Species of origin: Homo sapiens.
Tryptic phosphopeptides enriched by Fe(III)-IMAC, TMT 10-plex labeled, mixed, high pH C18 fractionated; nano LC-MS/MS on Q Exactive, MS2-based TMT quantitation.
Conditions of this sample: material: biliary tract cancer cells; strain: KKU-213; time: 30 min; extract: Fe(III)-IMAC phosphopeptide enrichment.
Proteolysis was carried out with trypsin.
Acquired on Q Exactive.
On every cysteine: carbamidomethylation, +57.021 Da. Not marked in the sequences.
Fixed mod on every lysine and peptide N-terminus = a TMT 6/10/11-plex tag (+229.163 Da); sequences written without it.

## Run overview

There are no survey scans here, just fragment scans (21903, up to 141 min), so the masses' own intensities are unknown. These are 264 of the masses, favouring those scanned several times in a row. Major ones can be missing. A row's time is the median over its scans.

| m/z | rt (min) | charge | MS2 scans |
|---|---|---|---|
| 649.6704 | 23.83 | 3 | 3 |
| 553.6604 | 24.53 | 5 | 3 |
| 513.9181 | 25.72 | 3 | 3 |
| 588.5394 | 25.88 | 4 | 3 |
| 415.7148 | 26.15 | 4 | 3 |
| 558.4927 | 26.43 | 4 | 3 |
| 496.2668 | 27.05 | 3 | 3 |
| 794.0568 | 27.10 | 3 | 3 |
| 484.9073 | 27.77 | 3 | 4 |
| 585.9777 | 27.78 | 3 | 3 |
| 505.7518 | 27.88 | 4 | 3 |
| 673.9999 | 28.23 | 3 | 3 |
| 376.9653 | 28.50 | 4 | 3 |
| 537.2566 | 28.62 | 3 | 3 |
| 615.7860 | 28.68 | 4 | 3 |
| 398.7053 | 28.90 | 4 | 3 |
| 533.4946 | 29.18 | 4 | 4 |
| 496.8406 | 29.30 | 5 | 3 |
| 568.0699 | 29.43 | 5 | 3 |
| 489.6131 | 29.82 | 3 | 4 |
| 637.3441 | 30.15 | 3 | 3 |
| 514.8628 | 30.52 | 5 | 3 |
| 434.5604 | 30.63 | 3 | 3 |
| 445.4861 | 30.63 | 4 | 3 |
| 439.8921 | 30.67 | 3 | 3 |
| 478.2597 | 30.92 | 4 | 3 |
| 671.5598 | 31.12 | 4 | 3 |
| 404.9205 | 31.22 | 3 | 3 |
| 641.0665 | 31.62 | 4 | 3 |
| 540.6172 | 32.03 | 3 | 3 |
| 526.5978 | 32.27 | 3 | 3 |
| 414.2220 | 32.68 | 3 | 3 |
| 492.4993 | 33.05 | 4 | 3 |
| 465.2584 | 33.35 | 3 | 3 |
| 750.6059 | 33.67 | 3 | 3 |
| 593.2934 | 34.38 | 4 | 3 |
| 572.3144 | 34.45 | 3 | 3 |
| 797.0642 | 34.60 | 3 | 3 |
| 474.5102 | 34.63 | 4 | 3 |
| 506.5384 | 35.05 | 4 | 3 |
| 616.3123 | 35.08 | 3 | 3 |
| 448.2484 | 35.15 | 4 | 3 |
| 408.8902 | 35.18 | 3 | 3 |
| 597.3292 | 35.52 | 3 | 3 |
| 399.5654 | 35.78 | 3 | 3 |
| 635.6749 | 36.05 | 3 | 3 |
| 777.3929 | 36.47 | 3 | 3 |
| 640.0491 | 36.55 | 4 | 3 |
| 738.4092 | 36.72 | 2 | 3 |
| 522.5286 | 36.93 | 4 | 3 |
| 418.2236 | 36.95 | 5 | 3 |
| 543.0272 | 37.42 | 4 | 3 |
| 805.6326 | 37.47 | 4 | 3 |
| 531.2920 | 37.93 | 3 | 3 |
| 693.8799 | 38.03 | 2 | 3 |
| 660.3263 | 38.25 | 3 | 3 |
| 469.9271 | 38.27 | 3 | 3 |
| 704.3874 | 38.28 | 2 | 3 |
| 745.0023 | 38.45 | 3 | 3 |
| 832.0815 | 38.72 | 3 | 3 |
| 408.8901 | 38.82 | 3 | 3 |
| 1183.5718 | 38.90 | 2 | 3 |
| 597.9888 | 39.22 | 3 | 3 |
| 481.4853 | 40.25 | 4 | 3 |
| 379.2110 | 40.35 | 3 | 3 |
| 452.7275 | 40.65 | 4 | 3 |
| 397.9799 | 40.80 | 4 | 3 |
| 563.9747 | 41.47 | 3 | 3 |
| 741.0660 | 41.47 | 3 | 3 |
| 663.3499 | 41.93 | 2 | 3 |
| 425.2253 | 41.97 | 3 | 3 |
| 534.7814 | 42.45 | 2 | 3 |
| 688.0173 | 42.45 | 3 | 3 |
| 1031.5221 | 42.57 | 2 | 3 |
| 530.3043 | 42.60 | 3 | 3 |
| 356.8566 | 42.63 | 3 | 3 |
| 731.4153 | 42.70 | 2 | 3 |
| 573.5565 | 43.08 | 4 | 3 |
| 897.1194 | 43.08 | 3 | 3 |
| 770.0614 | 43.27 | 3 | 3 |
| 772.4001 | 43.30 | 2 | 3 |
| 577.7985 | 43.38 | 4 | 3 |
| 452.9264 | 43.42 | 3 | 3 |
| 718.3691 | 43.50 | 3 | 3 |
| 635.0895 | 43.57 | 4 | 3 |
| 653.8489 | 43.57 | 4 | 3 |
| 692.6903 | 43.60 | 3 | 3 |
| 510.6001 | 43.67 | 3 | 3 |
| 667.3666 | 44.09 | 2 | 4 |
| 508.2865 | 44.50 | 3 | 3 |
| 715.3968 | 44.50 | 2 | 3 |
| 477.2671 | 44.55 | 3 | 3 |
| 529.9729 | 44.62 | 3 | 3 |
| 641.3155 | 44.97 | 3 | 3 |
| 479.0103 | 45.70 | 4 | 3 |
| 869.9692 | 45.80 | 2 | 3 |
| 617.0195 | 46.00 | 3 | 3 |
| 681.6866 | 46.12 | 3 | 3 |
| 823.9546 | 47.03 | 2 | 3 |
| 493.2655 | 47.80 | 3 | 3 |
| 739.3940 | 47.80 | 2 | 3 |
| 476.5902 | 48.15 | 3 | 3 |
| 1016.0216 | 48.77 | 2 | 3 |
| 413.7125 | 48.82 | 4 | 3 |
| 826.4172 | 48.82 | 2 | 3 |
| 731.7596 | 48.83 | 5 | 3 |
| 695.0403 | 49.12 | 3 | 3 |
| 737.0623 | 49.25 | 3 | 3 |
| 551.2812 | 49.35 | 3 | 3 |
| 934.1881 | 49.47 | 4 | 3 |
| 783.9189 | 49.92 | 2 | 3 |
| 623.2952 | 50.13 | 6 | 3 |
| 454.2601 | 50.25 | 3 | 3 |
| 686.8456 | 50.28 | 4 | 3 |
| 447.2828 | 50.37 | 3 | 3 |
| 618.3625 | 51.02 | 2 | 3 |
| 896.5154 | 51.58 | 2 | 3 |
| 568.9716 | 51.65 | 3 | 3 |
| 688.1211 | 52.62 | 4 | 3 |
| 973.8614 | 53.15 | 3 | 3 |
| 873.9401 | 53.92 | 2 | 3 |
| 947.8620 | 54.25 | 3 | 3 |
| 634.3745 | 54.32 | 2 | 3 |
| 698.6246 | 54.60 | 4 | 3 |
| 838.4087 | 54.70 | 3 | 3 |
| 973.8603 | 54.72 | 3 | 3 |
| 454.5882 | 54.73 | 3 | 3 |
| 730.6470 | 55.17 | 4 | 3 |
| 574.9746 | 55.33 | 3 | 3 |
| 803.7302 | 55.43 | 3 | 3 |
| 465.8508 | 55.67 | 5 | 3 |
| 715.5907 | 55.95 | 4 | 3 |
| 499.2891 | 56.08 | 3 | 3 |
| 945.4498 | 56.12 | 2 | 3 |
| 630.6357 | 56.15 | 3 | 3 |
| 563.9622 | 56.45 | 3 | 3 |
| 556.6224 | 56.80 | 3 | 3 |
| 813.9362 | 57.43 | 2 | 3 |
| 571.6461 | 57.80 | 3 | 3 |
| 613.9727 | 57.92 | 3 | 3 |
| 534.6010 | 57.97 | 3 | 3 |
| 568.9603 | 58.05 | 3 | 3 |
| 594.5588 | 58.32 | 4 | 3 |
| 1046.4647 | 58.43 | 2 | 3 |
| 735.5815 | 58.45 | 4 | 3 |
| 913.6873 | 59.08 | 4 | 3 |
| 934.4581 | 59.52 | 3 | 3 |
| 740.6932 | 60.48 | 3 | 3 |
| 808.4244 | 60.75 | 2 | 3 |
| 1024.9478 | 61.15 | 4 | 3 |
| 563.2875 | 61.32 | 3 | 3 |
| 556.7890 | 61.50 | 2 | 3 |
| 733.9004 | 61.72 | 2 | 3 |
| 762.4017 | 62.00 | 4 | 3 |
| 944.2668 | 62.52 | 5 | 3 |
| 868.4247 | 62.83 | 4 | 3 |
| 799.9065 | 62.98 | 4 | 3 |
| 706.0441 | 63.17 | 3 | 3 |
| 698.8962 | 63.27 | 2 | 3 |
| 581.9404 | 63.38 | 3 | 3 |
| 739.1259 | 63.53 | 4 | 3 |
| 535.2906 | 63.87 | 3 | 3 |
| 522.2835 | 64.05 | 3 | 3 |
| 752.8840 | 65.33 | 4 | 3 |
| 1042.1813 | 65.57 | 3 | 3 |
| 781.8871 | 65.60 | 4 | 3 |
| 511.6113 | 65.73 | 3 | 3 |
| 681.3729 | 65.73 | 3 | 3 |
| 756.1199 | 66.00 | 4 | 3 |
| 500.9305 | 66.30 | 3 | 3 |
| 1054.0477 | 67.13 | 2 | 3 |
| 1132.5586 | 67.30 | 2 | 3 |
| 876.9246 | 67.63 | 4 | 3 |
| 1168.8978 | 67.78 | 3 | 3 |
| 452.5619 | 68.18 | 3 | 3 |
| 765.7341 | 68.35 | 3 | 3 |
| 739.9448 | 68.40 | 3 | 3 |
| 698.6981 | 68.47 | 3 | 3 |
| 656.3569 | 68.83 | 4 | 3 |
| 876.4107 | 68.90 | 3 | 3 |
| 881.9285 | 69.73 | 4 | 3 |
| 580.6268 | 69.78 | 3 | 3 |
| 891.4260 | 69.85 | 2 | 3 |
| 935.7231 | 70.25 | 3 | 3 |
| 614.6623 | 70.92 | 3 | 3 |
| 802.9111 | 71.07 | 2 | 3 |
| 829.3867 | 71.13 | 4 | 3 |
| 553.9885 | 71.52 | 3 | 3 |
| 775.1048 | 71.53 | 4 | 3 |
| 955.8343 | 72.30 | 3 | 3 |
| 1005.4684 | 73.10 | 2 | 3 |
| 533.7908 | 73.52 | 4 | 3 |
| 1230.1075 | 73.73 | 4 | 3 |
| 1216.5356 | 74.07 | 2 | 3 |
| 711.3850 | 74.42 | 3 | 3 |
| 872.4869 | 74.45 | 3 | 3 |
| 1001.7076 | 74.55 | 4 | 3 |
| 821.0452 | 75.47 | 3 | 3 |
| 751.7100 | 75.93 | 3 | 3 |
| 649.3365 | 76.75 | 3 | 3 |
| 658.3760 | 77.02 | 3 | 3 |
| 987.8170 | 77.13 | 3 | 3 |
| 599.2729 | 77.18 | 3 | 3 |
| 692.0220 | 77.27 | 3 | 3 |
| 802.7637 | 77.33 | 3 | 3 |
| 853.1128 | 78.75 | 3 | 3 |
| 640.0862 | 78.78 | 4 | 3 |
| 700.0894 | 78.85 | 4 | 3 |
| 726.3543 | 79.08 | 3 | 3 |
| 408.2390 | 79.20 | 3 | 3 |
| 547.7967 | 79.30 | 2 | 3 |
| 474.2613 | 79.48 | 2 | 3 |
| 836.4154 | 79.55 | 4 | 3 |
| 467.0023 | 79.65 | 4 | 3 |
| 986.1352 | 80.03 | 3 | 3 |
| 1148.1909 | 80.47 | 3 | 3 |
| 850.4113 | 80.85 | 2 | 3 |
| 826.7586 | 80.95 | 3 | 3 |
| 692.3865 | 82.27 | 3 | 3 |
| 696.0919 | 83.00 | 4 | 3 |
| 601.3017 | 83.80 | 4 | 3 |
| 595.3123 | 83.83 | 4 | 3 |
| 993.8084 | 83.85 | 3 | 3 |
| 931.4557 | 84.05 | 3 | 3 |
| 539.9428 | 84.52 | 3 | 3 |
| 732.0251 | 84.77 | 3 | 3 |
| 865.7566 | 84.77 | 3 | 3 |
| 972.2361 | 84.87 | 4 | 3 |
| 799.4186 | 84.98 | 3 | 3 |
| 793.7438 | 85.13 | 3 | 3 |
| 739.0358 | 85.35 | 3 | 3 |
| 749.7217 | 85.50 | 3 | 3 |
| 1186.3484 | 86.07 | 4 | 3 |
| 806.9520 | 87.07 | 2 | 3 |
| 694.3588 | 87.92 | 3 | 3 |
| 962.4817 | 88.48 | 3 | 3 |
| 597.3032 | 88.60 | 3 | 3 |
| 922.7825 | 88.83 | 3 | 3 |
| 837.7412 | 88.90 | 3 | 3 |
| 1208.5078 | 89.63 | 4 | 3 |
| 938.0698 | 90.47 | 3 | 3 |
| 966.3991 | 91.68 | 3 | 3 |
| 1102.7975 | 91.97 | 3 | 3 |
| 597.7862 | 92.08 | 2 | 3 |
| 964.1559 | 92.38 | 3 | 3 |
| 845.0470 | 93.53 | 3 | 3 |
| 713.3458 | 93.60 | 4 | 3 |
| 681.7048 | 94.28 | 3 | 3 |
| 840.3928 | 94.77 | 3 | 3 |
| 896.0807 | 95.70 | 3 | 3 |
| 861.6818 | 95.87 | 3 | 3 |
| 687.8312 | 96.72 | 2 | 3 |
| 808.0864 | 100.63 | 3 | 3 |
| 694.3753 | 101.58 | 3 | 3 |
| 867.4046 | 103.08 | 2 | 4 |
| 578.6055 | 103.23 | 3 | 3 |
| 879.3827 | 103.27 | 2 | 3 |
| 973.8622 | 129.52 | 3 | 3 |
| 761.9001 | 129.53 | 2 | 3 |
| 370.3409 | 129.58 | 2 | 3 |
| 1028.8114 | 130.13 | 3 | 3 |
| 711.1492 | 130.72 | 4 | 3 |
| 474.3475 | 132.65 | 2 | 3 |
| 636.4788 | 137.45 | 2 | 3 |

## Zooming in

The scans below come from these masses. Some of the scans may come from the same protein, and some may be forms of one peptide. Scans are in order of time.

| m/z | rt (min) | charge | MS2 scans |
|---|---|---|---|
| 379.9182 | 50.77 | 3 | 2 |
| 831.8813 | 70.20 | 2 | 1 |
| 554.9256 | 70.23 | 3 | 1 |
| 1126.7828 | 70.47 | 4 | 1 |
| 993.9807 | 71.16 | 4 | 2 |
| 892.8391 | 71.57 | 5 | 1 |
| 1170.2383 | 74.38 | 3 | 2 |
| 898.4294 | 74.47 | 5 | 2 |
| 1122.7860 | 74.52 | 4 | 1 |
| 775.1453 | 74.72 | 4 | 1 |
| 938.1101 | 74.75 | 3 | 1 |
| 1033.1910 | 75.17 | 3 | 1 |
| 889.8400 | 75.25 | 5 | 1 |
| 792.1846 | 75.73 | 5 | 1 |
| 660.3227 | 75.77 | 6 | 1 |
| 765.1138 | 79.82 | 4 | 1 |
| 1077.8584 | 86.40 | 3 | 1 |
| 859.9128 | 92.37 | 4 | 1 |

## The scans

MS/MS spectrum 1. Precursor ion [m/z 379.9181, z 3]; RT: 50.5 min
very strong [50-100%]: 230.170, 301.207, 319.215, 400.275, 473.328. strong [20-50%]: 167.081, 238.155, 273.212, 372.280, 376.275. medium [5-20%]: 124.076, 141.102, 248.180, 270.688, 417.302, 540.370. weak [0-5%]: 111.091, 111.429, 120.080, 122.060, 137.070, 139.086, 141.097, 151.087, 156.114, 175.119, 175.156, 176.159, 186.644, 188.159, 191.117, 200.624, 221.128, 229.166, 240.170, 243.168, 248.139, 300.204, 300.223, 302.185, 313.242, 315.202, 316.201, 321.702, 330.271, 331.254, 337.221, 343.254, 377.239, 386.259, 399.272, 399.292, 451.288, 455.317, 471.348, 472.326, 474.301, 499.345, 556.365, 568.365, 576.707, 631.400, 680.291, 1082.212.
Sequence: APVAPPK 40%; other 60%
From: Isoform 12 of Titin (TTN, Q8WZ42-12), if the peptide is right
Peak annotations: intact tag at 230.170 | a1 at 273.212 | b1 at 301.207 | y1 at 376.275 | y2-H2O at 455.317 | y2 at 473.328 | a4 at 540.370 | b4 at 568.365

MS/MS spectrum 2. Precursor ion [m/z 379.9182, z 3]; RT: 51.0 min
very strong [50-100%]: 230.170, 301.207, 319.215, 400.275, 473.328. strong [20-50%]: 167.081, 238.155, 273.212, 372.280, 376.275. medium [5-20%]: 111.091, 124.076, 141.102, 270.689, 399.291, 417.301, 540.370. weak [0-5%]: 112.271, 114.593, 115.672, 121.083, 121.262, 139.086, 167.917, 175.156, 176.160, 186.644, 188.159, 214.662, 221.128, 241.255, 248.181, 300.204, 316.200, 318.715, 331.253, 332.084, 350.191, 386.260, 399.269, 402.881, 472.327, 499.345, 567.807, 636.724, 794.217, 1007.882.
Sequence: no reliable match

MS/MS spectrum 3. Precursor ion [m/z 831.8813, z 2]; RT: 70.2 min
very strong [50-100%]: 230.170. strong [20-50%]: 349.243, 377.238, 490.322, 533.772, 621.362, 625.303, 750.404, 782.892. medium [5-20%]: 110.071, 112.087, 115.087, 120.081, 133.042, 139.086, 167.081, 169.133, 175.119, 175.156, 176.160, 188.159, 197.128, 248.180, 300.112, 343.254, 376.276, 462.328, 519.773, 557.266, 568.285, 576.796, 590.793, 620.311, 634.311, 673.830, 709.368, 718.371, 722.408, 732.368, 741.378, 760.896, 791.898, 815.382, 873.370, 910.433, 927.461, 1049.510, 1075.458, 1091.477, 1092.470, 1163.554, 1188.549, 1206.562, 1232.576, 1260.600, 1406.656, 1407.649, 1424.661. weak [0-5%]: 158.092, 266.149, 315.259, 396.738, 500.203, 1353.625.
Sequence: FLMECRNS[Phospho]PVT 98%
From: Eukaryotic translation initiation factor 4E-binding protein 1 (EIF4EBP1, Q13541)
Peak annotations: immonium R-NH3 at 112.087 | immonium F at 120.081 | immonium C(cam) at 133.042 | internal PV-CO at 169.133 | internal PV at 197.128 | intact tag at 230.170 | a1 at 349.243 | b1 at 377.238 | a2 at 462.328 | b2 at 490.322 | b6^2 at 533.772 | b7^2 at 590.793 | b3 at 621.362 | b8-H3PO4^2 at 625.303 | b9-H3PO4^2 at 673.830 | a4 at 722.408 | b4 at 750.404 | parent-H3PO4^2 at 782.892 | y7-H3PO4 at 815.382 | b5 at 910.433 | b6-NH3 at 1049.510 | y9-H3PO4 at 1075.458 | b7-NH3 at 1163.554 | y10-H3PO4 at 1188.549

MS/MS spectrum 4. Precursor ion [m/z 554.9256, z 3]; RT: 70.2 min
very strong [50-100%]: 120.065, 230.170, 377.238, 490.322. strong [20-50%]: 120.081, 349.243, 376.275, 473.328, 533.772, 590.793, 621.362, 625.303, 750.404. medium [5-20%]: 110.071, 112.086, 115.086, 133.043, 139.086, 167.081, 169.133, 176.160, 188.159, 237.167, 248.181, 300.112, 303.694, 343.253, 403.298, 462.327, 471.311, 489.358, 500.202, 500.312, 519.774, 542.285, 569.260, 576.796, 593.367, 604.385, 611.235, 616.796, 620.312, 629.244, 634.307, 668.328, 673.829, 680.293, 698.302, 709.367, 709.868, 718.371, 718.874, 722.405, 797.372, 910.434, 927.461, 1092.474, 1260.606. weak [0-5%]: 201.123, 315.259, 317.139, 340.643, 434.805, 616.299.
Same neutral mass as scan 3, at another charge and at about the same time. Recurring here: scan 3's b1, b2, b3, b4, b5, b6^2 and b7^2.
Sequence: FLMECRNS[Phospho]PVT 99%
From: Eukaryotic translation initiation factor 4E-binding protein 1 (EIF4EBP1, Q13541)
Peak annotations: immonium R-NH3 at 112.086 | y1 at 120.065 | immonium F at 120.081 | immonium C(cam) at 133.043 | y2-H2O at 201.123 | intact tag at 230.170 | internal CR at 317.139 | a1 at 349.243 | b1 at 377.238 | a2 at 462.327 | b2 at 490.322 | b6^2 at 533.772 | b7^2 at 590.793 | a3 at 593.367 | b3 at 621.362 | b8-H3PO4^2 at 625.303 | b9-H3PO4^2 at 673.829 | a4 at 722.405 | b4 at 750.404 | b5 at 910.434

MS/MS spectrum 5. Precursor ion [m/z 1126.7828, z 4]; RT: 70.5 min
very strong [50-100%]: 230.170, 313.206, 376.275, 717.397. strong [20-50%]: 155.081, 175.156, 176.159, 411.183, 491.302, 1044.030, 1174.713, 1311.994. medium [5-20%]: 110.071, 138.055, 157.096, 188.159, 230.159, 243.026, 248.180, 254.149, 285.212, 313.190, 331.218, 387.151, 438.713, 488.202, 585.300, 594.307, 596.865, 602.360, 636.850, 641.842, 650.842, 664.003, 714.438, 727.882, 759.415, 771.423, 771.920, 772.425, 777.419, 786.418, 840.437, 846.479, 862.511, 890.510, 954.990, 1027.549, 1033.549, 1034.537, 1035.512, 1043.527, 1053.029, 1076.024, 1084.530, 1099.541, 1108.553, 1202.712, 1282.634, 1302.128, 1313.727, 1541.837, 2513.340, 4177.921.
Sequence: T[Phospho]PPRDLPTIPGVTSPSSDEPPM[Oxidation]EASQSHLRNS[Phospho]PEDK 65%; T[Phospho]PPRDLPTIPGVTS[Phospho]PSSDEPPM[Oxidation]EASQSHLRNSPEDK 10%; other 25%
Positional isomers that this scan does not fully resolve.
From: Eukaryotic translation initiation factor 4E-binding protein 1 (EIF4EBP1, Q13541), if the peptide is right
Peak annotations for the leading candidate: immonium H at 110.071 | intact tag at 230.170 | internal PGV at 254.149 | y1 at 376.275 | internal PSSD at 387.151 | b1 at 411.183 | b5^2 at 438.713 | y2 at 491.302 | b8-H2O^2 at 585.300 | b8^2 at 594.307 | b9-H2O^2 at 641.842 | b9^2 at 650.842 | y4 at 717.397 | b11^2 at 727.882 | b12^2 at 777.419 | y5-H3PO4 at 786.418 | y13-H3PO4^2 at 840.437 | b16-NH3^2 at 954.990 | b9-H3PO4 at 1202.712

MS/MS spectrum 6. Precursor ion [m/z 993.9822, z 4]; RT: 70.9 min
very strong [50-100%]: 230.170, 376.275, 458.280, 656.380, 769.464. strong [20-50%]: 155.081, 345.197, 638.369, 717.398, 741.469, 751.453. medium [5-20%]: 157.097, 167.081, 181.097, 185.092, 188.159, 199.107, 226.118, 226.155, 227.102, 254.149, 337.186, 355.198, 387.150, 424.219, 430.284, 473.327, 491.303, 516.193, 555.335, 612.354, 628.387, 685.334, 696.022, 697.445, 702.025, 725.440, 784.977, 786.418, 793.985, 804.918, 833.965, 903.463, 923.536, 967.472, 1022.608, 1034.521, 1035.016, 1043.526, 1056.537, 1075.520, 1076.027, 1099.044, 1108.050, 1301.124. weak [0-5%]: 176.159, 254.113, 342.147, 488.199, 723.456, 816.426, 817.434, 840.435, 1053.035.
Sequence: DLPTIPGVTSPSSDEPPM[Oxidation]EASQSHLRNS[Phospho]PEDK 75%; DLPTIPGVTSPSSDEPPM[Oxidation]EASQS[Phospho]HLRNSPEDK 5%; other 20%
Positional isomers that this scan does not fully resolve.
From: Eukaryotic translation initiation factor 4E-binding protein 1 (EIF4EBP1, Q13541)
Peak annotations for the leading candidate: internal PG at 155.081 | internal GV at 157.097 | internal SP-H2O at 167.081 | internal PT-H2O at 181.097 | internal SP at 185.092 | internal PT at 199.107 | internal EP at 227.102 | intact tag at 230.170 | internal PGV at 254.149 | internal PPM[Oxidation] at 342.147 | b1 at 345.197 | internal PGVT at 355.198 | y1 at 376.275 | internal PSSD at 387.150 | a2 at 430.284 | b2 at 458.280 | y2 at 491.303 | internal PSSDE at 516.193 | b3 at 555.335 | a4 at 628.387 | b4-H2O at 638.369 | b4 at 656.380 | y4 at 717.398 | a5 at 741.469 | b5-H2O at 751.453 | b5 at 769.464 | y5-H3PO4 at 786.418 | y12-H3PO4^2 at 804.918 | y13-H3PO4^2 at 840.435 | b7 at 923.536 | b8 at 1022.608 | y17-H3PO4^2 at 1075.520 | y17-H3PO4^2 iso1 at 1076.027

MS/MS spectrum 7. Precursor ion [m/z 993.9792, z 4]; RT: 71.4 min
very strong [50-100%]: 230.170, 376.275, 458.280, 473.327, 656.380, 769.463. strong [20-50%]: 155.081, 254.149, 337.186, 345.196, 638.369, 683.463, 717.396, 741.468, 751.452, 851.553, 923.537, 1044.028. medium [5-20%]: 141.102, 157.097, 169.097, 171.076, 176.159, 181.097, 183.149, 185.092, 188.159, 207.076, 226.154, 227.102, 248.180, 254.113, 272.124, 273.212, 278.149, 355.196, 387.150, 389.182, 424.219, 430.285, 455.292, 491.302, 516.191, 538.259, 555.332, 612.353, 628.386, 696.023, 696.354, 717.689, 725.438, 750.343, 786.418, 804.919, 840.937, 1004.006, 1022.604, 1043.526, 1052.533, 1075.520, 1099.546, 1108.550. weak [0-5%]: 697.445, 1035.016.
Sequence: DLPTIPGVTSPSSDEPPM[Oxidation]EASQSHLRNS[Phospho]PEDK 70%; DLPTIPGVTSPSSDEPPM[Oxidation]EASQS[Phospho]HLRNSPEDK 10%; DLPTIPGVTSPSSDEPPM[Oxidation]EAS[Phospho]QSHLRNSPEDK 5%; other 15%
Positional isomers that this scan does not fully resolve.
From: Eukaryotic translation initiation factor 4E-binding protein 1 (EIF4EBP1, Q13541)
Peak annotations for the leading candidate: internal PG at 155.081 | internal GV at 157.097 | internal SP at 185.092 | internal EP at 227.102 | intact tag at 230.170 | internal SPS-H2O at 254.113 | internal PGV at 254.149 | internal SPS at 272.124 | b1 at 345.196 | internal PGVT at 355.196 | y1 at 376.275 | internal PSSD at 387.150 | a2 at 430.285 | b2 at 458.280 | y2 at 491.302 | internal PSSDE at 516.191 | b3 at 555.332 | a4 at 628.386 | b4-H2O at 638.369 | b4 at 656.380 | y4 at 717.396 | a5 at 741.468 | b5-H2O at 751.452 | b5 at 769.463 | y5-H3PO4 at 786.418 | y12-H3PO4^2 at 804.919 | b7 at 923.537 | b8 at 1022.604 | y17-H3PO4^2 at 1075.520

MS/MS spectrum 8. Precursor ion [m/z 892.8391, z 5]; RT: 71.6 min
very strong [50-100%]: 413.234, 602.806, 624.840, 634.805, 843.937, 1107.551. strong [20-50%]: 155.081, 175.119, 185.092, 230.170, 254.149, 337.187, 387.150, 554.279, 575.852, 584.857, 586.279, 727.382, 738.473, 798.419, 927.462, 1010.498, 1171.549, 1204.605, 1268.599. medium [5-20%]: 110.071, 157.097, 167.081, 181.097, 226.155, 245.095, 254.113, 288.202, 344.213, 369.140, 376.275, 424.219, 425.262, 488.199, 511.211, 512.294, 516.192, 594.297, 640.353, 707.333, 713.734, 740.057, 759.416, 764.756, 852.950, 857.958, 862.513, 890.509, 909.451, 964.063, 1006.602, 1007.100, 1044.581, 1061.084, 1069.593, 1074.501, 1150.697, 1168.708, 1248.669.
Sequence: NS[Phospho]PVTKT[Phospho]PPRDLPTIPGVTSPSSDEPPM[Oxidation]EASQSHLR 35%; NS[Phospho]PVTKTPPRDLPT[Phospho]IPGVTSPSSDEPPM[Oxidation]EASQSHLR 15%; NS[Phospho]PVTKTPPRDLPTIPGVTS[Phospho]PSSDEPPM[Oxidation]EASQSHLR 10%; NS[Phospho]PVT[Phospho]KTPPRDLPTIPGVTSPSSDEPPM[Oxidation]EASQSHLR 10%; other 30%
Positional isomers that this scan does not fully resolve.
From: Eukaryotic translation initiation factor 4E-binding protein 1 (EIF4EBP1, Q13541), if the peptide is right
Peak annotations for the leading candidate: immonium H at 110.071 | y1 at 175.119 | intact tag at 230.170 | internal PGV at 254.149 | y2 at 288.202 | b1 at 344.213 | internal PSSD at 387.150 | b2-H3PO4 at 413.234 | y3 at 425.262 | b2 at 511.211 | y4 at 512.294 | internal PSSDE at 516.192 | y10-CH4SO^2 at 554.279 | y10^2 at 586.279 | y11-CH4SO^2 at 602.806 | b7-H3PO4^2 at 624.840 | y11^2 at 634.805 | y5 at 640.353 | b4 at 707.333 | y6 at 727.382 | y7 at 798.419 | y8-H2O at 909.451 | y8 at 927.462 | y9-CH4SO at 1010.498 | b15-H3PO4^2 at 1069.593 | y9 at 1074.501 | y10-CH4SO at 1107.551 | y10 at 1171.549 | y11-CH4SO at 1204.605 | b7-H3PO4 at 1248.669 | y11 at 1268.599

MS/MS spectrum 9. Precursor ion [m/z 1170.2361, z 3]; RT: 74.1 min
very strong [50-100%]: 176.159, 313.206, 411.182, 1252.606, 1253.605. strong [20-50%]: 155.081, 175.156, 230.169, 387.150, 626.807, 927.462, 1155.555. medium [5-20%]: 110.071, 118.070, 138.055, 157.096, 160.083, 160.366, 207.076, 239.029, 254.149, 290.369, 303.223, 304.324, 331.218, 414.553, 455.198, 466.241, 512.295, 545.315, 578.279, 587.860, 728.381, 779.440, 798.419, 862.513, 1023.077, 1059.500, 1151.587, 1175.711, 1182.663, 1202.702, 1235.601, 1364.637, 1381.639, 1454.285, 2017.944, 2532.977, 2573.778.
Sequence: T[Phospho]PPRDLPTIPGVTSPSSDEPPMEASQSHLR 85%; other 15%
From: Eukaryotic translation initiation factor 4E-binding protein 1 (EIF4EBP1, Q13541)
Peak annotations: immonium H at 110.071 | intact tag at 230.169 | internal PGV at 254.149 | internal PSSD at 387.150 | b1 at 411.182 | internal EPPM at 455.198 | internal PPRD at 466.241 | y4 at 512.295 | b8-H3PO4^2 at 545.315 | y10^2 at 578.279 | y11^2 at 626.807 | y7 at 798.419 | y8 at 927.462 | y10 at 1155.555 | b9-H3PO4 at 1202.702 | y11 at 1252.606 | y11 iso1 at 1253.605 | y12 at 1381.639

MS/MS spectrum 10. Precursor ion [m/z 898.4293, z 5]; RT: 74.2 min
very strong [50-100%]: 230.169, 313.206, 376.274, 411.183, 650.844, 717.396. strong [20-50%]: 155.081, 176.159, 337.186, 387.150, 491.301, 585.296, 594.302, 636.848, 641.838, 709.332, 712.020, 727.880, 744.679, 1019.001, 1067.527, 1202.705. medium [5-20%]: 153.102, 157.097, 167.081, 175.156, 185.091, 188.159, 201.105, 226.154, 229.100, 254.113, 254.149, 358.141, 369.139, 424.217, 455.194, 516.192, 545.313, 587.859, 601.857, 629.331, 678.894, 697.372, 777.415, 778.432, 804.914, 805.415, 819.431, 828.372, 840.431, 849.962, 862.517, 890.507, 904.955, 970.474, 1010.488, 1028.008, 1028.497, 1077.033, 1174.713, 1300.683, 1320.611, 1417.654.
Sequence: T[Phospho]PPRDLPTIPGVTSPSSDEPPMEASQSHLRNS[Phospho]PEDK 80%; T[Phospho]PPRDLPTIPGVTSPSSDEPPMEASQS[Phospho]HLRNSPEDK 10%
Positional isomers that this scan does not fully resolve.
From: Eukaryotic translation initiation factor 4E-binding protein 1 (EIF4EBP1, Q13541)
Peak annotations for the leading candidate: internal PG at 155.081 | internal GV at 157.097 | internal SP-H2O at 167.081 | internal SP at 185.091 | internal PM-CO at 201.105 | internal PM at 229.100 | intact tag at 230.169 | internal PGV at 254.149 | internal PME at 358.141 | y1 at 376.274 | internal PSSD at 387.150 | b1 at 411.183 | internal EPPM at 455.194 | y2 at 491.301 | internal PSSDE at 516.192 | b8-H3PO4^2 at 545.313 | b8-H2O^2 at 585.296 | b8^2 at 594.302 | b9-H3PO4^2 at 601.857 | b9-H2O^2 at 641.838 | b9^2 at 650.844 | b11-H3PO4^2 at 678.894 | y10-H3PO4^2 at 697.372 | y4 at 717.396 | b11^2 at 727.880 | y17^3 at 744.679 | b12^2 at 777.415 | b5-H3PO4 at 778.432 | y12-H3PO4^2 at 804.914 | y12-H3PO4^2 iso1 at 805.415 | b13-NH3^2 at 819.431 | y13-H3PO4^2 at 840.431 | y14-H3PO4^2 at 904.955 | y15-H3PO4^2 at 970.474 | y16-H3PO4^2 at 1019.001 | y17-H3PO4^2 at 1067.527 | b9-H3PO4 at 1202.705 | b9 at 1300.683

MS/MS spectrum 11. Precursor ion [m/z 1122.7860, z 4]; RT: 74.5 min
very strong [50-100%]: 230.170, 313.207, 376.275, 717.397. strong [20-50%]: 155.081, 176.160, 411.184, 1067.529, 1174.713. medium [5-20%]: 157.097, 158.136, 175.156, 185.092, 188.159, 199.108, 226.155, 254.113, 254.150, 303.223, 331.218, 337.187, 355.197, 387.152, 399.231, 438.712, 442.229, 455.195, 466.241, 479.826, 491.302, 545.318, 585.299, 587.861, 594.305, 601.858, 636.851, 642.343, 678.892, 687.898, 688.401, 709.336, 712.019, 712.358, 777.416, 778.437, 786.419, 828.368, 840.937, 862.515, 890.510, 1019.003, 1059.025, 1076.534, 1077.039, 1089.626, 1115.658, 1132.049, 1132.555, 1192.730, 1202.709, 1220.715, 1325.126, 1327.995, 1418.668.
Sequence: T[Phospho]PPRDLPTIPGVTSPSSDEPPMEASQSHLRNS[Phospho]PEDK 80%; T[Phospho]PPRDLPTIPGVTSPSSDEPPMEASQS[Phospho]HLRNSPEDK 5%; other 15%
Positional isomers that this scan does not fully resolve.
From: Eukaryotic translation initiation factor 4E-binding protein 1 (EIF4EBP1, Q13541)
Peak annotations for the leading candidate: intact tag at 230.170 | internal PGV at 254.150 | internal PGVT at 355.197 | y1 at 376.275 | internal PSSD at 387.152 | b1 at 411.184 | b5^2 at 438.712 | internal PGVTS at 442.229 | internal EPPM at 455.195 | internal PPRD at 466.241 | y2 at 491.302 | b8-H3PO4^2 at 545.318 | b8-H2O^2 at 585.299 | b8^2 at 594.305 | b9-H3PO4^2 at 601.858 | b11-H3PO4^2 at 678.892 | y4 at 717.397 | b12^2 at 777.416 | b5-H3PO4 at 778.437 | y5-H3PO4 at 786.419 | y16-H3PO4^2 at 1019.003 | y17-H3PO4^2 at 1067.529 | b8-H3PO4 at 1089.626 | y18-H3PO4^2 at 1132.049 | y18-H3PO4^2 iso1 at 1132.555 | b9-H3PO4 at 1202.709 | y22-H3PO4^2 at 1325.126

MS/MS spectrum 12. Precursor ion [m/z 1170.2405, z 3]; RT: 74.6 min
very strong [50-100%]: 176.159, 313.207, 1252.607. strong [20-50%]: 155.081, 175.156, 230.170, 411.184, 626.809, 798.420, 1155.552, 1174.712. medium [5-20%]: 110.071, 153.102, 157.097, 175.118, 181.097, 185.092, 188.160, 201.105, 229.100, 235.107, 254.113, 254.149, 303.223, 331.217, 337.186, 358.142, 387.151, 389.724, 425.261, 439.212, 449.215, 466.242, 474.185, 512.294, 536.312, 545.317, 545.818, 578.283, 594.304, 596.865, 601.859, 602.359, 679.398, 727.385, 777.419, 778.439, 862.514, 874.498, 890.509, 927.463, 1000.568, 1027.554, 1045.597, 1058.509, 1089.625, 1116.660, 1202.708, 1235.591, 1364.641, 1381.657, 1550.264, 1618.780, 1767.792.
The same precursor as scan 9. Recurring here: scan 9's y4, y7, y8, y10, y10^2, y11, y11^2 and y12.
Sequence: T[Phospho]PPRDLPTIPGVTSPSSDEPPMEASQSHLR 99%
From: Eukaryotic translation initiation factor 4E-binding protein 1 (EIF4EBP1, Q13541)
Peak annotations: immonium H at 110.071 | internal PG at 155.081 | internal GV at 157.097 | y1 at 175.118 | internal SP at 185.092 | internal PM-CO at 201.105 | internal PM at 229.100 | intact tag at 230.170 | internal PGV at 254.149 | internal PME at 358.142 | internal PSSD at 387.151 | b5-H3PO4^2 at 389.724 | b1 at 411.184 | y3 at 425.261 | internal PPRD at 466.242 | y4 at 512.294 | b8-H3PO4^2 at 545.317 | y10^2 at 578.283 | b8^2 at 594.304 | b9-H3PO4^2 at 601.859 | b9-H3PO4^2 iso1 at 602.359 | y11^2 at 626.809 | y6 at 727.385 | b12^2 at 777.419 | b5-H3PO4 at 778.439 | y7 at 798.420 | y8 at 927.463 | y9 at 1058.509 | b8-H3PO4 at 1089.625 | y10 at 1155.552 | b9-H3PO4 at 1202.708 | y11-NH3 at 1235.591 | y11 at 1252.607 | y12-NH3 at 1364.641 | y12 at 1381.657 | y16 at 1767.792

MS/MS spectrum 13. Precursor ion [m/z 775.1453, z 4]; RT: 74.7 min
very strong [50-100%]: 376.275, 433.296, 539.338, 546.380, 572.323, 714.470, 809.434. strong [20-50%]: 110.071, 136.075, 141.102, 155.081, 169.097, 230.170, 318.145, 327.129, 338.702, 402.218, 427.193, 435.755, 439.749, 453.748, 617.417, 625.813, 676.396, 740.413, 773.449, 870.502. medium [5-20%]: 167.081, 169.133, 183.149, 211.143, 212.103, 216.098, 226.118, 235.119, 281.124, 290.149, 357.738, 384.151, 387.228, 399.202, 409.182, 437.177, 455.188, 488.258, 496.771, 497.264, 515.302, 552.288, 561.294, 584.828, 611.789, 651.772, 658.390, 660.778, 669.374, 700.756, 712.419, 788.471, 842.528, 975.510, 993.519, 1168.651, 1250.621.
Sequence: GDLGPAS[Phospho]PSQELGSQPVPGGDGAPALGK 99%
From: Taperin (TPRN, Q4KMQ1)
Peak annotations: internal PA-CO at 141.102 | internal GP at 155.081 | internal PA at 169.097 | internal PGG at 212.103 | internal SQ at 216.098 | internal QP at 226.118 | intact tag at 230.170 | internal PGGD at 327.129 | y5^2 at 357.738 | y1 at 376.275 | internal PGGDG at 384.151 | b2 at 402.218 | y2 at 433.296 | internal PGGDGA at 455.188 | b3 at 515.302 | y3 at 546.380 | b4 at 572.323 | y11^2 at 584.828 | y4 at 617.417 | b5 at 669.374 | a6 at 712.419 | y5 at 714.470 | b6 at 740.413 | b7-H3PO4 at 809.434 | y7 at 842.528 | b9-H3PO4 at 993.519 | y11 at 1168.651 | b11-H3PO4 at 1250.621

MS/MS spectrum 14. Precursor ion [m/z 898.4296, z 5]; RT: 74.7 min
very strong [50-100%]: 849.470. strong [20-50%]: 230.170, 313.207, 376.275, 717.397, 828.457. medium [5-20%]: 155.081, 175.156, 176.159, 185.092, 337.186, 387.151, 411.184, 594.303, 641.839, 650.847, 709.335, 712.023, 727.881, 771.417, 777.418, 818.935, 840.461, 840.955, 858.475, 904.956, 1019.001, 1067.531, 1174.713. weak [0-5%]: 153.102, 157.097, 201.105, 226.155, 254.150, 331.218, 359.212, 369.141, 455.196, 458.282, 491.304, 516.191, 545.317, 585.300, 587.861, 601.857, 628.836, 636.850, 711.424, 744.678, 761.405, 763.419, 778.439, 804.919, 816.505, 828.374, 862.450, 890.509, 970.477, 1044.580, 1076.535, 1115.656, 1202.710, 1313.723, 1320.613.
Compared with scan 12, this peptide measures about 979.41 Da heavier. Recurring here: that scan's b1, b8^2 and b12^2.
Sequence: T[Phospho]PPRDLPTIPGVTSPSSDEPPMEASQSHLRNS[Phospho]PEDK 60%; T[Phospho]PPRDLPTIPGVTSPSSDEPPMEASQS[Phospho]HLRNSPEDK 15%; T[Phospho]PPRDLPTIPGVTSPSSDEPPMEAS[Phospho]QSHLRNSPEDK 5%; other 20%
Positional isomers that this scan does not fully resolve.
From: Eukaryotic translation initiation factor 4E-binding protein 1 (EIF4EBP1, Q13541)
Peak annotations for the leading candidate: intact tag at 230.170 | internal PGV at 254.150 | y1 at 376.275 | internal PSSD at 387.151 | b1 at 411.184 | internal EPPM at 455.196 | y2 at 491.304 | internal PSSDE at 516.191 | b8-H3PO4^2 at 545.317 | b8-H2O^2 at 585.300 | b8^2 at 594.303 | b9-H3PO4^2 at 601.857 | b9-H2O^2 at 641.839 | b9^2 at 650.847 | y4 at 717.397 | b11^2 at 727.881 | y17^3 at 744.678 | b12^2 at 777.418 | b5-H3PO4 at 778.439 | y12-H3PO4^2 at 804.919 | b13-H2O^2 at 818.935 | b14-H2O^2 at 862.450 | y14-H3PO4^2 at 904.956 | y15-H3PO4^2 at 970.477 | y16-H3PO4^2 at 1019.001 | y17-H3PO4^2 at 1067.531 | b9-H3PO4 at 1202.710

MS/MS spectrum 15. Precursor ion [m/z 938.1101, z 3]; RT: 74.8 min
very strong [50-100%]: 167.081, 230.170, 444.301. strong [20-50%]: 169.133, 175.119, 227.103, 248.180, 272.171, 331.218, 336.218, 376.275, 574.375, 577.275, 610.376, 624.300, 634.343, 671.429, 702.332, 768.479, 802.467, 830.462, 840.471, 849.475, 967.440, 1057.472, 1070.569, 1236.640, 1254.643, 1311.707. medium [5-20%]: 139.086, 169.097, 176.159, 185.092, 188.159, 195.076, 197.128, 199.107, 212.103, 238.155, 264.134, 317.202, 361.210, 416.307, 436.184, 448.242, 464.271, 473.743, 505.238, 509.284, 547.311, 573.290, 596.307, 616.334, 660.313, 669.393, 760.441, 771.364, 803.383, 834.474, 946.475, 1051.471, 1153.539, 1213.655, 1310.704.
Sequence: SFCPGGTDSVS[Phospho]PPPSVITQENLGR with an M+1 precursor 50%; SFCPGGTDS[Phospho]VSPPPSVITQENLGR with an M+1 precursor 20%; other 30%
Positional isomers that this scan does not fully resolve.
From: (E3-independent) E2 ubiquitin-conjugating enzyme (UBE2O, Q9C0C9), if the peptide is right
Peak annotations for the leading candidate: y1 at 175.119 | intact tag at 230.170 | b1 at 317.202 | b2 at 464.271 | a3 at 596.307 | b3 at 624.300 | b8 at 1051.471 | y11 at 1213.655 | y12 at 1310.704 | y12 iso1 at 1311.707

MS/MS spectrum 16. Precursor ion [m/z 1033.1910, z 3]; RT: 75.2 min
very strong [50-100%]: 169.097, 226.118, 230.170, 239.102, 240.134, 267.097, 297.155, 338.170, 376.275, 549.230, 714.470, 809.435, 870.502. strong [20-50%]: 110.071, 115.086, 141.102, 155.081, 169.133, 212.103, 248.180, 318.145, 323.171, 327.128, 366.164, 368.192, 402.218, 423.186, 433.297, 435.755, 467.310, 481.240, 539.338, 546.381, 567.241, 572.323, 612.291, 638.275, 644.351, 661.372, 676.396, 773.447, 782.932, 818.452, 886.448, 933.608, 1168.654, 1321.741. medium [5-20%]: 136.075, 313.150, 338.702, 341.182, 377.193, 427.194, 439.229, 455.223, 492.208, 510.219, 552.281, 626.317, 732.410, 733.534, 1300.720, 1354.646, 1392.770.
Same neutral mass as scan 13, in a different charge state and at about the same time. Recurring here: that scan's b2, b4, y1, y2, y3, y5 and y11.
Sequence: GDLGPAS[Phospho]PSQELGSQPVPGGDGAPALGK 85%; other 15%
From: Taperin (TPRN, Q4KMQ1)
Peak annotations: intact tag at 230.170 | y1 at 376.275 | b2 at 402.218 | y2 at 433.297 | y3 at 546.381 | b4 at 572.323 | y5 at 714.470 | b7-H3PO4 at 809.435 | y11 at 1168.654

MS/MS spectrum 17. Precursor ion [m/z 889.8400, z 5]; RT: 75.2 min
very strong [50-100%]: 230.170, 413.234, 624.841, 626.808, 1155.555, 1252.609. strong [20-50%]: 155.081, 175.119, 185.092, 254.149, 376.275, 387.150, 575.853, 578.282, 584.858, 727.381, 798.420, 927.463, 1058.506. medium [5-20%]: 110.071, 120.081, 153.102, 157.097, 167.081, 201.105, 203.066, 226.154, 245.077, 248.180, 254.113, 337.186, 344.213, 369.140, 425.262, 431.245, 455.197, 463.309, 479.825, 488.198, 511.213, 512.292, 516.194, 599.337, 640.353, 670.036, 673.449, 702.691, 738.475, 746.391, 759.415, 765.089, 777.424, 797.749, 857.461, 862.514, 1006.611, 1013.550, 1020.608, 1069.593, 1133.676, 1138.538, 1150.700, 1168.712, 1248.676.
Sequence: NS[Phospho]PVTKT[Phospho]PPRDLPTIPGVTSPSSDEPPMEASQSHLR with an M+1 precursor 60%; NS[Phospho]PVT[Phospho]KTPPRDLPTIPGVTSPSSDEPPMEASQSHLR with an M+1 precursor 15%; other 25%
Positional isomers that this scan does not fully resolve.
From: Eukaryotic translation initiation factor 4E-binding protein 1 (EIF4EBP1, Q13541), if the peptide is right
Peak annotations for the leading candidate: immonium H at 110.071 | internal PG at 155.081 | internal GV at 157.097 | internal SP-H2O at 167.081 | y1 at 175.119 | internal SP at 185.092 | internal SD at 203.066 | intact tag at 230.170 | internal DE at 245.077 | internal PGV at 254.149 | b1 at 344.213 | internal PSSD at 387.150 | b2-H3PO4 at 413.234 | y3 at 425.262 | internal EPPM at 455.197 | b2 at 511.213 | y4 at 512.292 | internal PSSDE at 516.194 | y10^2 at 578.282 | b7-H3PO4^2 at 624.841 | y11^2 at 626.808 | y5 at 640.353 | y6 at 727.381 | y7 at 798.420 | b11-H3PO4^2 at 857.461 | y8 at 927.463 | y9 at 1058.506 | b15-H3PO4^2 at 1069.593 | y10-NH3 at 1138.538 | y10 at 1155.555 | b7-H3PO4 at 1248.676 | y11 at 1252.609

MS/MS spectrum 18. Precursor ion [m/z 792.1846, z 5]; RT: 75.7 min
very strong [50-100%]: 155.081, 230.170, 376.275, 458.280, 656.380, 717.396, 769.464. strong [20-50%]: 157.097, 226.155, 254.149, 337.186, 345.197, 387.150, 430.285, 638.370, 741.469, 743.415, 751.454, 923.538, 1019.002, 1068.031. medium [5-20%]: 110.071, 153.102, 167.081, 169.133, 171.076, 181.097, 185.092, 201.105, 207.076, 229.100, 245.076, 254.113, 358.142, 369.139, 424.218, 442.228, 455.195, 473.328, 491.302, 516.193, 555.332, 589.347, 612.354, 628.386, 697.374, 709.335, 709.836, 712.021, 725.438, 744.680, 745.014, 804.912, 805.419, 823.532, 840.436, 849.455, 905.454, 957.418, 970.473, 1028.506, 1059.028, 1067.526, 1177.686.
Sequence: DLPTIPGVTSPSSDEPPMEASQSHLRNS[Phospho]PEDK 70%; DLPTIPGVTSPSSDEPPMEASQS[Phospho]HLRNSPEDK 15%; other 15%
Positional isomers that this scan does not fully resolve.
From: Eukaryotic translation initiation factor 4E-binding protein 1 (EIF4EBP1, Q13541)
Peak annotations for the leading candidate: immonium H at 110.071 | internal PG at 155.081 | internal GV at 157.097 | internal SP-H2O at 167.081 | internal SP at 185.092 | internal PM-CO at 201.105 | internal PM at 229.100 | intact tag at 230.170 | internal DE at 245.076 | internal PGV at 254.149 | b1 at 345.197 | internal PME at 358.142 | y1 at 376.275 | internal PSSD at 387.150 | a2 at 430.285 | internal PGVTS at 442.228 | internal EPPM at 455.195 | b2 at 458.280 | y2 at 491.302 | internal PSSDE at 516.193 | b3 at 555.332 | a4 at 628.386 | b4-H2O at 638.370 | b4 at 656.380 | y10-H3PO4^2 at 697.374 | y4 at 717.396 | a5 at 741.469 | y17^3 at 744.680 | y17^3 iso1 at 745.014 | b5-H2O at 751.454 | b5 at 769.464 | y12-H3PO4^2 at 804.912 | y12-H3PO4^2 iso1 at 805.419 | y13-H3PO4^2 at 840.436 | b7 at 923.538 | y15-H3PO4^2 at 970.473 | y16-H3PO4^2 at 1019.002 | y17-H3PO4^2 at 1067.526 | y17-H3PO4^2 iso1 at 1068.031

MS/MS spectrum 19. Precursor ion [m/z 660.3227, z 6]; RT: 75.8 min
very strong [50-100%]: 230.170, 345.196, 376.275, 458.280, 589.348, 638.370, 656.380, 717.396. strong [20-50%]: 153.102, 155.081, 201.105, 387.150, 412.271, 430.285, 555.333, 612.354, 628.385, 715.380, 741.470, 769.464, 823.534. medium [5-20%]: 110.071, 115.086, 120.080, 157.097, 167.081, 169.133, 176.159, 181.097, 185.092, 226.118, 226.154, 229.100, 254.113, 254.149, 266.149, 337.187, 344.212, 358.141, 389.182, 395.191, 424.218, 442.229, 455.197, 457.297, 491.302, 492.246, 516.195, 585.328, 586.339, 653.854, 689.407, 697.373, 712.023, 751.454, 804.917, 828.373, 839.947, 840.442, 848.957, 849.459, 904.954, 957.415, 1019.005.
Sequence: DLPTIPGVTSPSSDEPPMEASQSHLRNS[Phospho]PEDK 90%
From: Eukaryotic translation initiation factor 4E-binding protein 1 (EIF4EBP1, Q13541)
Peak annotations: immonium H at 110.071 | internal PG at 155.081 | internal GV at 157.097 | internal SP-H2O at 167.081 | internal SP at 185.092 | internal PM-CO at 201.105 | internal PM at 229.100 | intact tag at 230.170 | internal PGV at 254.149 | b1 at 345.196 | internal PME at 358.141 | y1 at 376.275 | internal PSSD at 387.150 | a2 at 430.285 | internal PGVTS at 442.229 | internal EPPM at 455.197 | b2 at 458.280 | y2 at 491.302 | internal PSSDE at 516.195 | b3 at 555.333 | y8-H3PO4^2 at 585.328 | a4 at 628.385 | b4-H2O at 638.370 | y9-H3PO4^2 at 653.854 | b4 at 656.380 | y10-H3PO4^2 at 697.373 | y4 at 717.396 | a5 at 741.470 | b5-H2O at 751.454 | b5 at 769.464 | y12-H3PO4^2 at 804.917 | y13-H3PO4^2 at 840.442 | y14-H3PO4^2 at 904.954 | y16-H3PO4^2 at 1019.005

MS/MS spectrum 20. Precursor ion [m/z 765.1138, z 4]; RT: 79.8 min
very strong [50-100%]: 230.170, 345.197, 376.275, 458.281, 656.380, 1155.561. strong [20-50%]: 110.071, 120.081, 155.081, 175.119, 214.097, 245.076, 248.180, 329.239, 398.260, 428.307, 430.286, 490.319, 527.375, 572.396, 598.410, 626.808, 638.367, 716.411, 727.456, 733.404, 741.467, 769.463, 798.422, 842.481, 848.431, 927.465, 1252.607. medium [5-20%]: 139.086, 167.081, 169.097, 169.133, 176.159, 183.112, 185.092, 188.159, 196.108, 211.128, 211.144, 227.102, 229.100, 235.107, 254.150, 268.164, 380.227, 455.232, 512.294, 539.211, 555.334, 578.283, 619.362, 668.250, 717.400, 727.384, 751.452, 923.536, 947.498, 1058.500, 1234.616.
Relative to scan 9, the neutral mass is about 451.26 Da lighter. Recurring here: that scan's y4, y7, y8, y10, y10^2, y11 and y11^2.
Sequence: DLPTIPGVTS[Phospho]PSSDEPPMEASQSHLR 60%; DLPTIPGVT[Phospho]SPSSDEPPMEASQSHLR 15%; DLPTIPGVTSPSS[Phospho]DEPPMEASQSHLR 10%; DLPTIPGVTSPS[Phospho]SDEPPMEASQSHLR 10%
Positional isomers that this scan does not fully resolve.
From: Eukaryotic translation initiation factor 4E-binding protein 1 (EIF4EBP1, Q13541)
Peak annotations for the leading candidate: immonium H at 110.071 | internal PG at 155.081 | internal PS-H2O at 167.081 | y1 at 175.119 | internal PS at 185.092 | internal LP at 211.144 | internal EP at 227.102 | internal PM at 229.100 | intact tag at 230.170 | internal DE at 245.076 | internal PGV at 254.150 | internal IPG at 268.164 | b1 at 345.197 | a2 at 430.286 | y8-H2O^2 at 455.232 | b2 at 458.281 | y4 at 512.294 | b3 at 555.334 | y10^2 at 578.283 | y11^2 at 626.808 | b4-H2O at 638.367 | b4 at 656.380 | y6 at 727.384 | a5 at 741.467 | b5-H2O at 751.452 | b5 at 769.463 | y7 at 798.422 | b7 at 923.536 | y8 at 927.465 | y9 at 1058.500 | y10 at 1155.561 | y11 at 1252.607

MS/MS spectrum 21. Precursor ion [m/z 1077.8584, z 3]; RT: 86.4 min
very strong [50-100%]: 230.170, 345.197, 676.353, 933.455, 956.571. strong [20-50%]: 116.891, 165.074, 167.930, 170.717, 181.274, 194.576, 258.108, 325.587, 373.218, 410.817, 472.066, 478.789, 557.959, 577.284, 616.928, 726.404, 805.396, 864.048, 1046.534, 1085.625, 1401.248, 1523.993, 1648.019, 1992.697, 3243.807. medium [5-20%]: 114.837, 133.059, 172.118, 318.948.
Sequence: N[Deamidated]MT[Phospho]VEQLLTGSPTSPT[Phospho]VEPEKPTR 55%; other 45%
From: (E3-independent) E2 ubiquitin-conjugating enzyme (UBE2O, Q9C0C9), if the peptide is right
Peak annotations: intact tag at 230.170 | b1 at 345.197 | y3 at 373.218 | y6^2 at 478.789 | y11-H3PO4^2 at 726.404 | y6 at 956.571

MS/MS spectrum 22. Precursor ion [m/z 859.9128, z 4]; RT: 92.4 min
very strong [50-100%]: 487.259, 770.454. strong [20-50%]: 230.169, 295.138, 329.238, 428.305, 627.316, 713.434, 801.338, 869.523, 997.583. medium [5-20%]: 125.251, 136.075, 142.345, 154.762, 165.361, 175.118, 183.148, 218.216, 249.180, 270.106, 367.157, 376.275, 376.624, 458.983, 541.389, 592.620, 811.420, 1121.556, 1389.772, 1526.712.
Sequence: VVLGDGVQLPPGDYSTT[Phospho]PGGTLFSTT[Phospho]PGGTR 20%; VVLGDGVQLPPGDYSTTPGGTLFS[Phospho]TT[Phospho]PGGTR 5%; VVLGDGVQLPPGDYSTT[Phospho]PGGTLFS[Phospho]TTPGGTR 5%; VVLGDGVQLPPGDYS[Phospho]TTPGGTLFSTT[Phospho]PGGTR 5%; other 65%
Positional isomers that this scan does not fully resolve.
From: Eukaryotic translation initiation factor 4E-binding protein 1 (EIF4EBP1, Q13541), if the peptide is right
Peak annotations for the leading candidate: immonium Y at 136.075 | y1 at 175.118 | intact tag at 230.169 | internal PGD at 270.106 | b1 at 329.238 | internal PPGD at 367.157 | b2 at 428.305 | y5 at 487.259 | b3 at 541.389 | b5 at 713.434 | b6 at 770.454 | b7 at 869.523 | b8 at 997.583

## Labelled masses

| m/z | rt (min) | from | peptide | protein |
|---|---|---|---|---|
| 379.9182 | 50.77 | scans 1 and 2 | APVAPPK (only a guess) | TTN, if the peptide is right |
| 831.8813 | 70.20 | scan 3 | FLMECRNS[Phospho]PVT | EIF4EBP1 |
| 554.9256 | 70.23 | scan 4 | FLMECRNS[Phospho]PVT | EIF4EBP1 |
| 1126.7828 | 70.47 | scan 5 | T[Phospho]PPRDLPTIPGVTSPSSDEPPM[Oxidation]EASQSHLRNS[Phospho]PEDK (uncertain) | EIF4EBP1, if the peptide is right |
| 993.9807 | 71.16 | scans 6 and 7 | DLPTIPGVTSPSSDEPPM[Oxidation]EASQSHLRNS[Phospho]PEDK (site uncertain) | EIF4EBP1 |
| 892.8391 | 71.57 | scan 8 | NS[Phospho]PVTKT[Phospho]PPRDLPTIPGVTSPSSDEPPM[Oxidation]EASQSHLR (only a guess) | EIF4EBP1, if the peptide is right |
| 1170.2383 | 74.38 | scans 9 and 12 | T[Phospho]PPRDLPTIPGVTSPSSDEPPMEASQSHLR | EIF4EBP1 |
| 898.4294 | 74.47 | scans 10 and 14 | T[Phospho]PPRDLPTIPGVTSPSSDEPPMEASQSHLRNS[Phospho]PEDK (site uncertain) | EIF4EBP1 |
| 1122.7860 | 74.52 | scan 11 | T[Phospho]PPRDLPTIPGVTSPSSDEPPMEASQSHLRNS[Phospho]PEDK (site uncertain) | EIF4EBP1 |
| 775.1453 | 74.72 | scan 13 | GDLGPAS[Phospho]PSQELGSQPVPGGDGAPALGK | TPRN |
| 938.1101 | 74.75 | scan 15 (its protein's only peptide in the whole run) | SFCPGGTDSVS[Phospho]PPPSVITQENLGR with an M+1 precursor (uncertain) | UBE2O, if the peptide is right (rests on one peptide) |
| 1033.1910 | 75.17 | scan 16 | GDLGPAS[Phospho]PSQELGSQPVPGGDGAPALGK | TPRN |
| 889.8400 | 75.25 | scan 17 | NS[Phospho]PVTKT[Phospho]PPRDLPTIPGVTSPSSDEPPMEASQSHLR with an M+1 precursor (uncertain) | EIF4EBP1, if the peptide is right |
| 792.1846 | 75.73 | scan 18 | DLPTIPGVTSPSSDEPPMEASQSHLRNS[Phospho]PEDK (site uncertain) | EIF4EBP1 |
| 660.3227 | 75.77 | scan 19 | DLPTIPGVTSPSSDEPPMEASQSHLRNS[Phospho]PEDK | EIF4EBP1 |
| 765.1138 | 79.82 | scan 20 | DLPTIPGVTS[Phospho]PSSDEPPMEASQSHLR (site uncertain) | EIF4EBP1 |
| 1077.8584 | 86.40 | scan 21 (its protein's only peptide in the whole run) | N[Deamidated]MT[Phospho]VEQLLTGSPTSPT[Phospho]VEPEKPTR (uncertain) | UBE2O, if the peptide is right (rests on one peptide) |
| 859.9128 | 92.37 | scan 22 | VVLGDGVQLPPGDYSTT[Phospho]PGGTLFSTT[Phospho]PGGTR (only a guess) | EIF4EBP1, if the peptide is right |

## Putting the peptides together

- Scans 3, 4, 6, 7, 9, 10, 11, 12, 14, 18, 19 and 20: 5 peptides of Eukaryotic translation initiation factor 4E-binding protein 1 (EIF4EBP1, Q13541). These scans cover residues 58-68 and 70-105 of its 118 residues. Scans 5, 8, 17 and 22 may belong here too.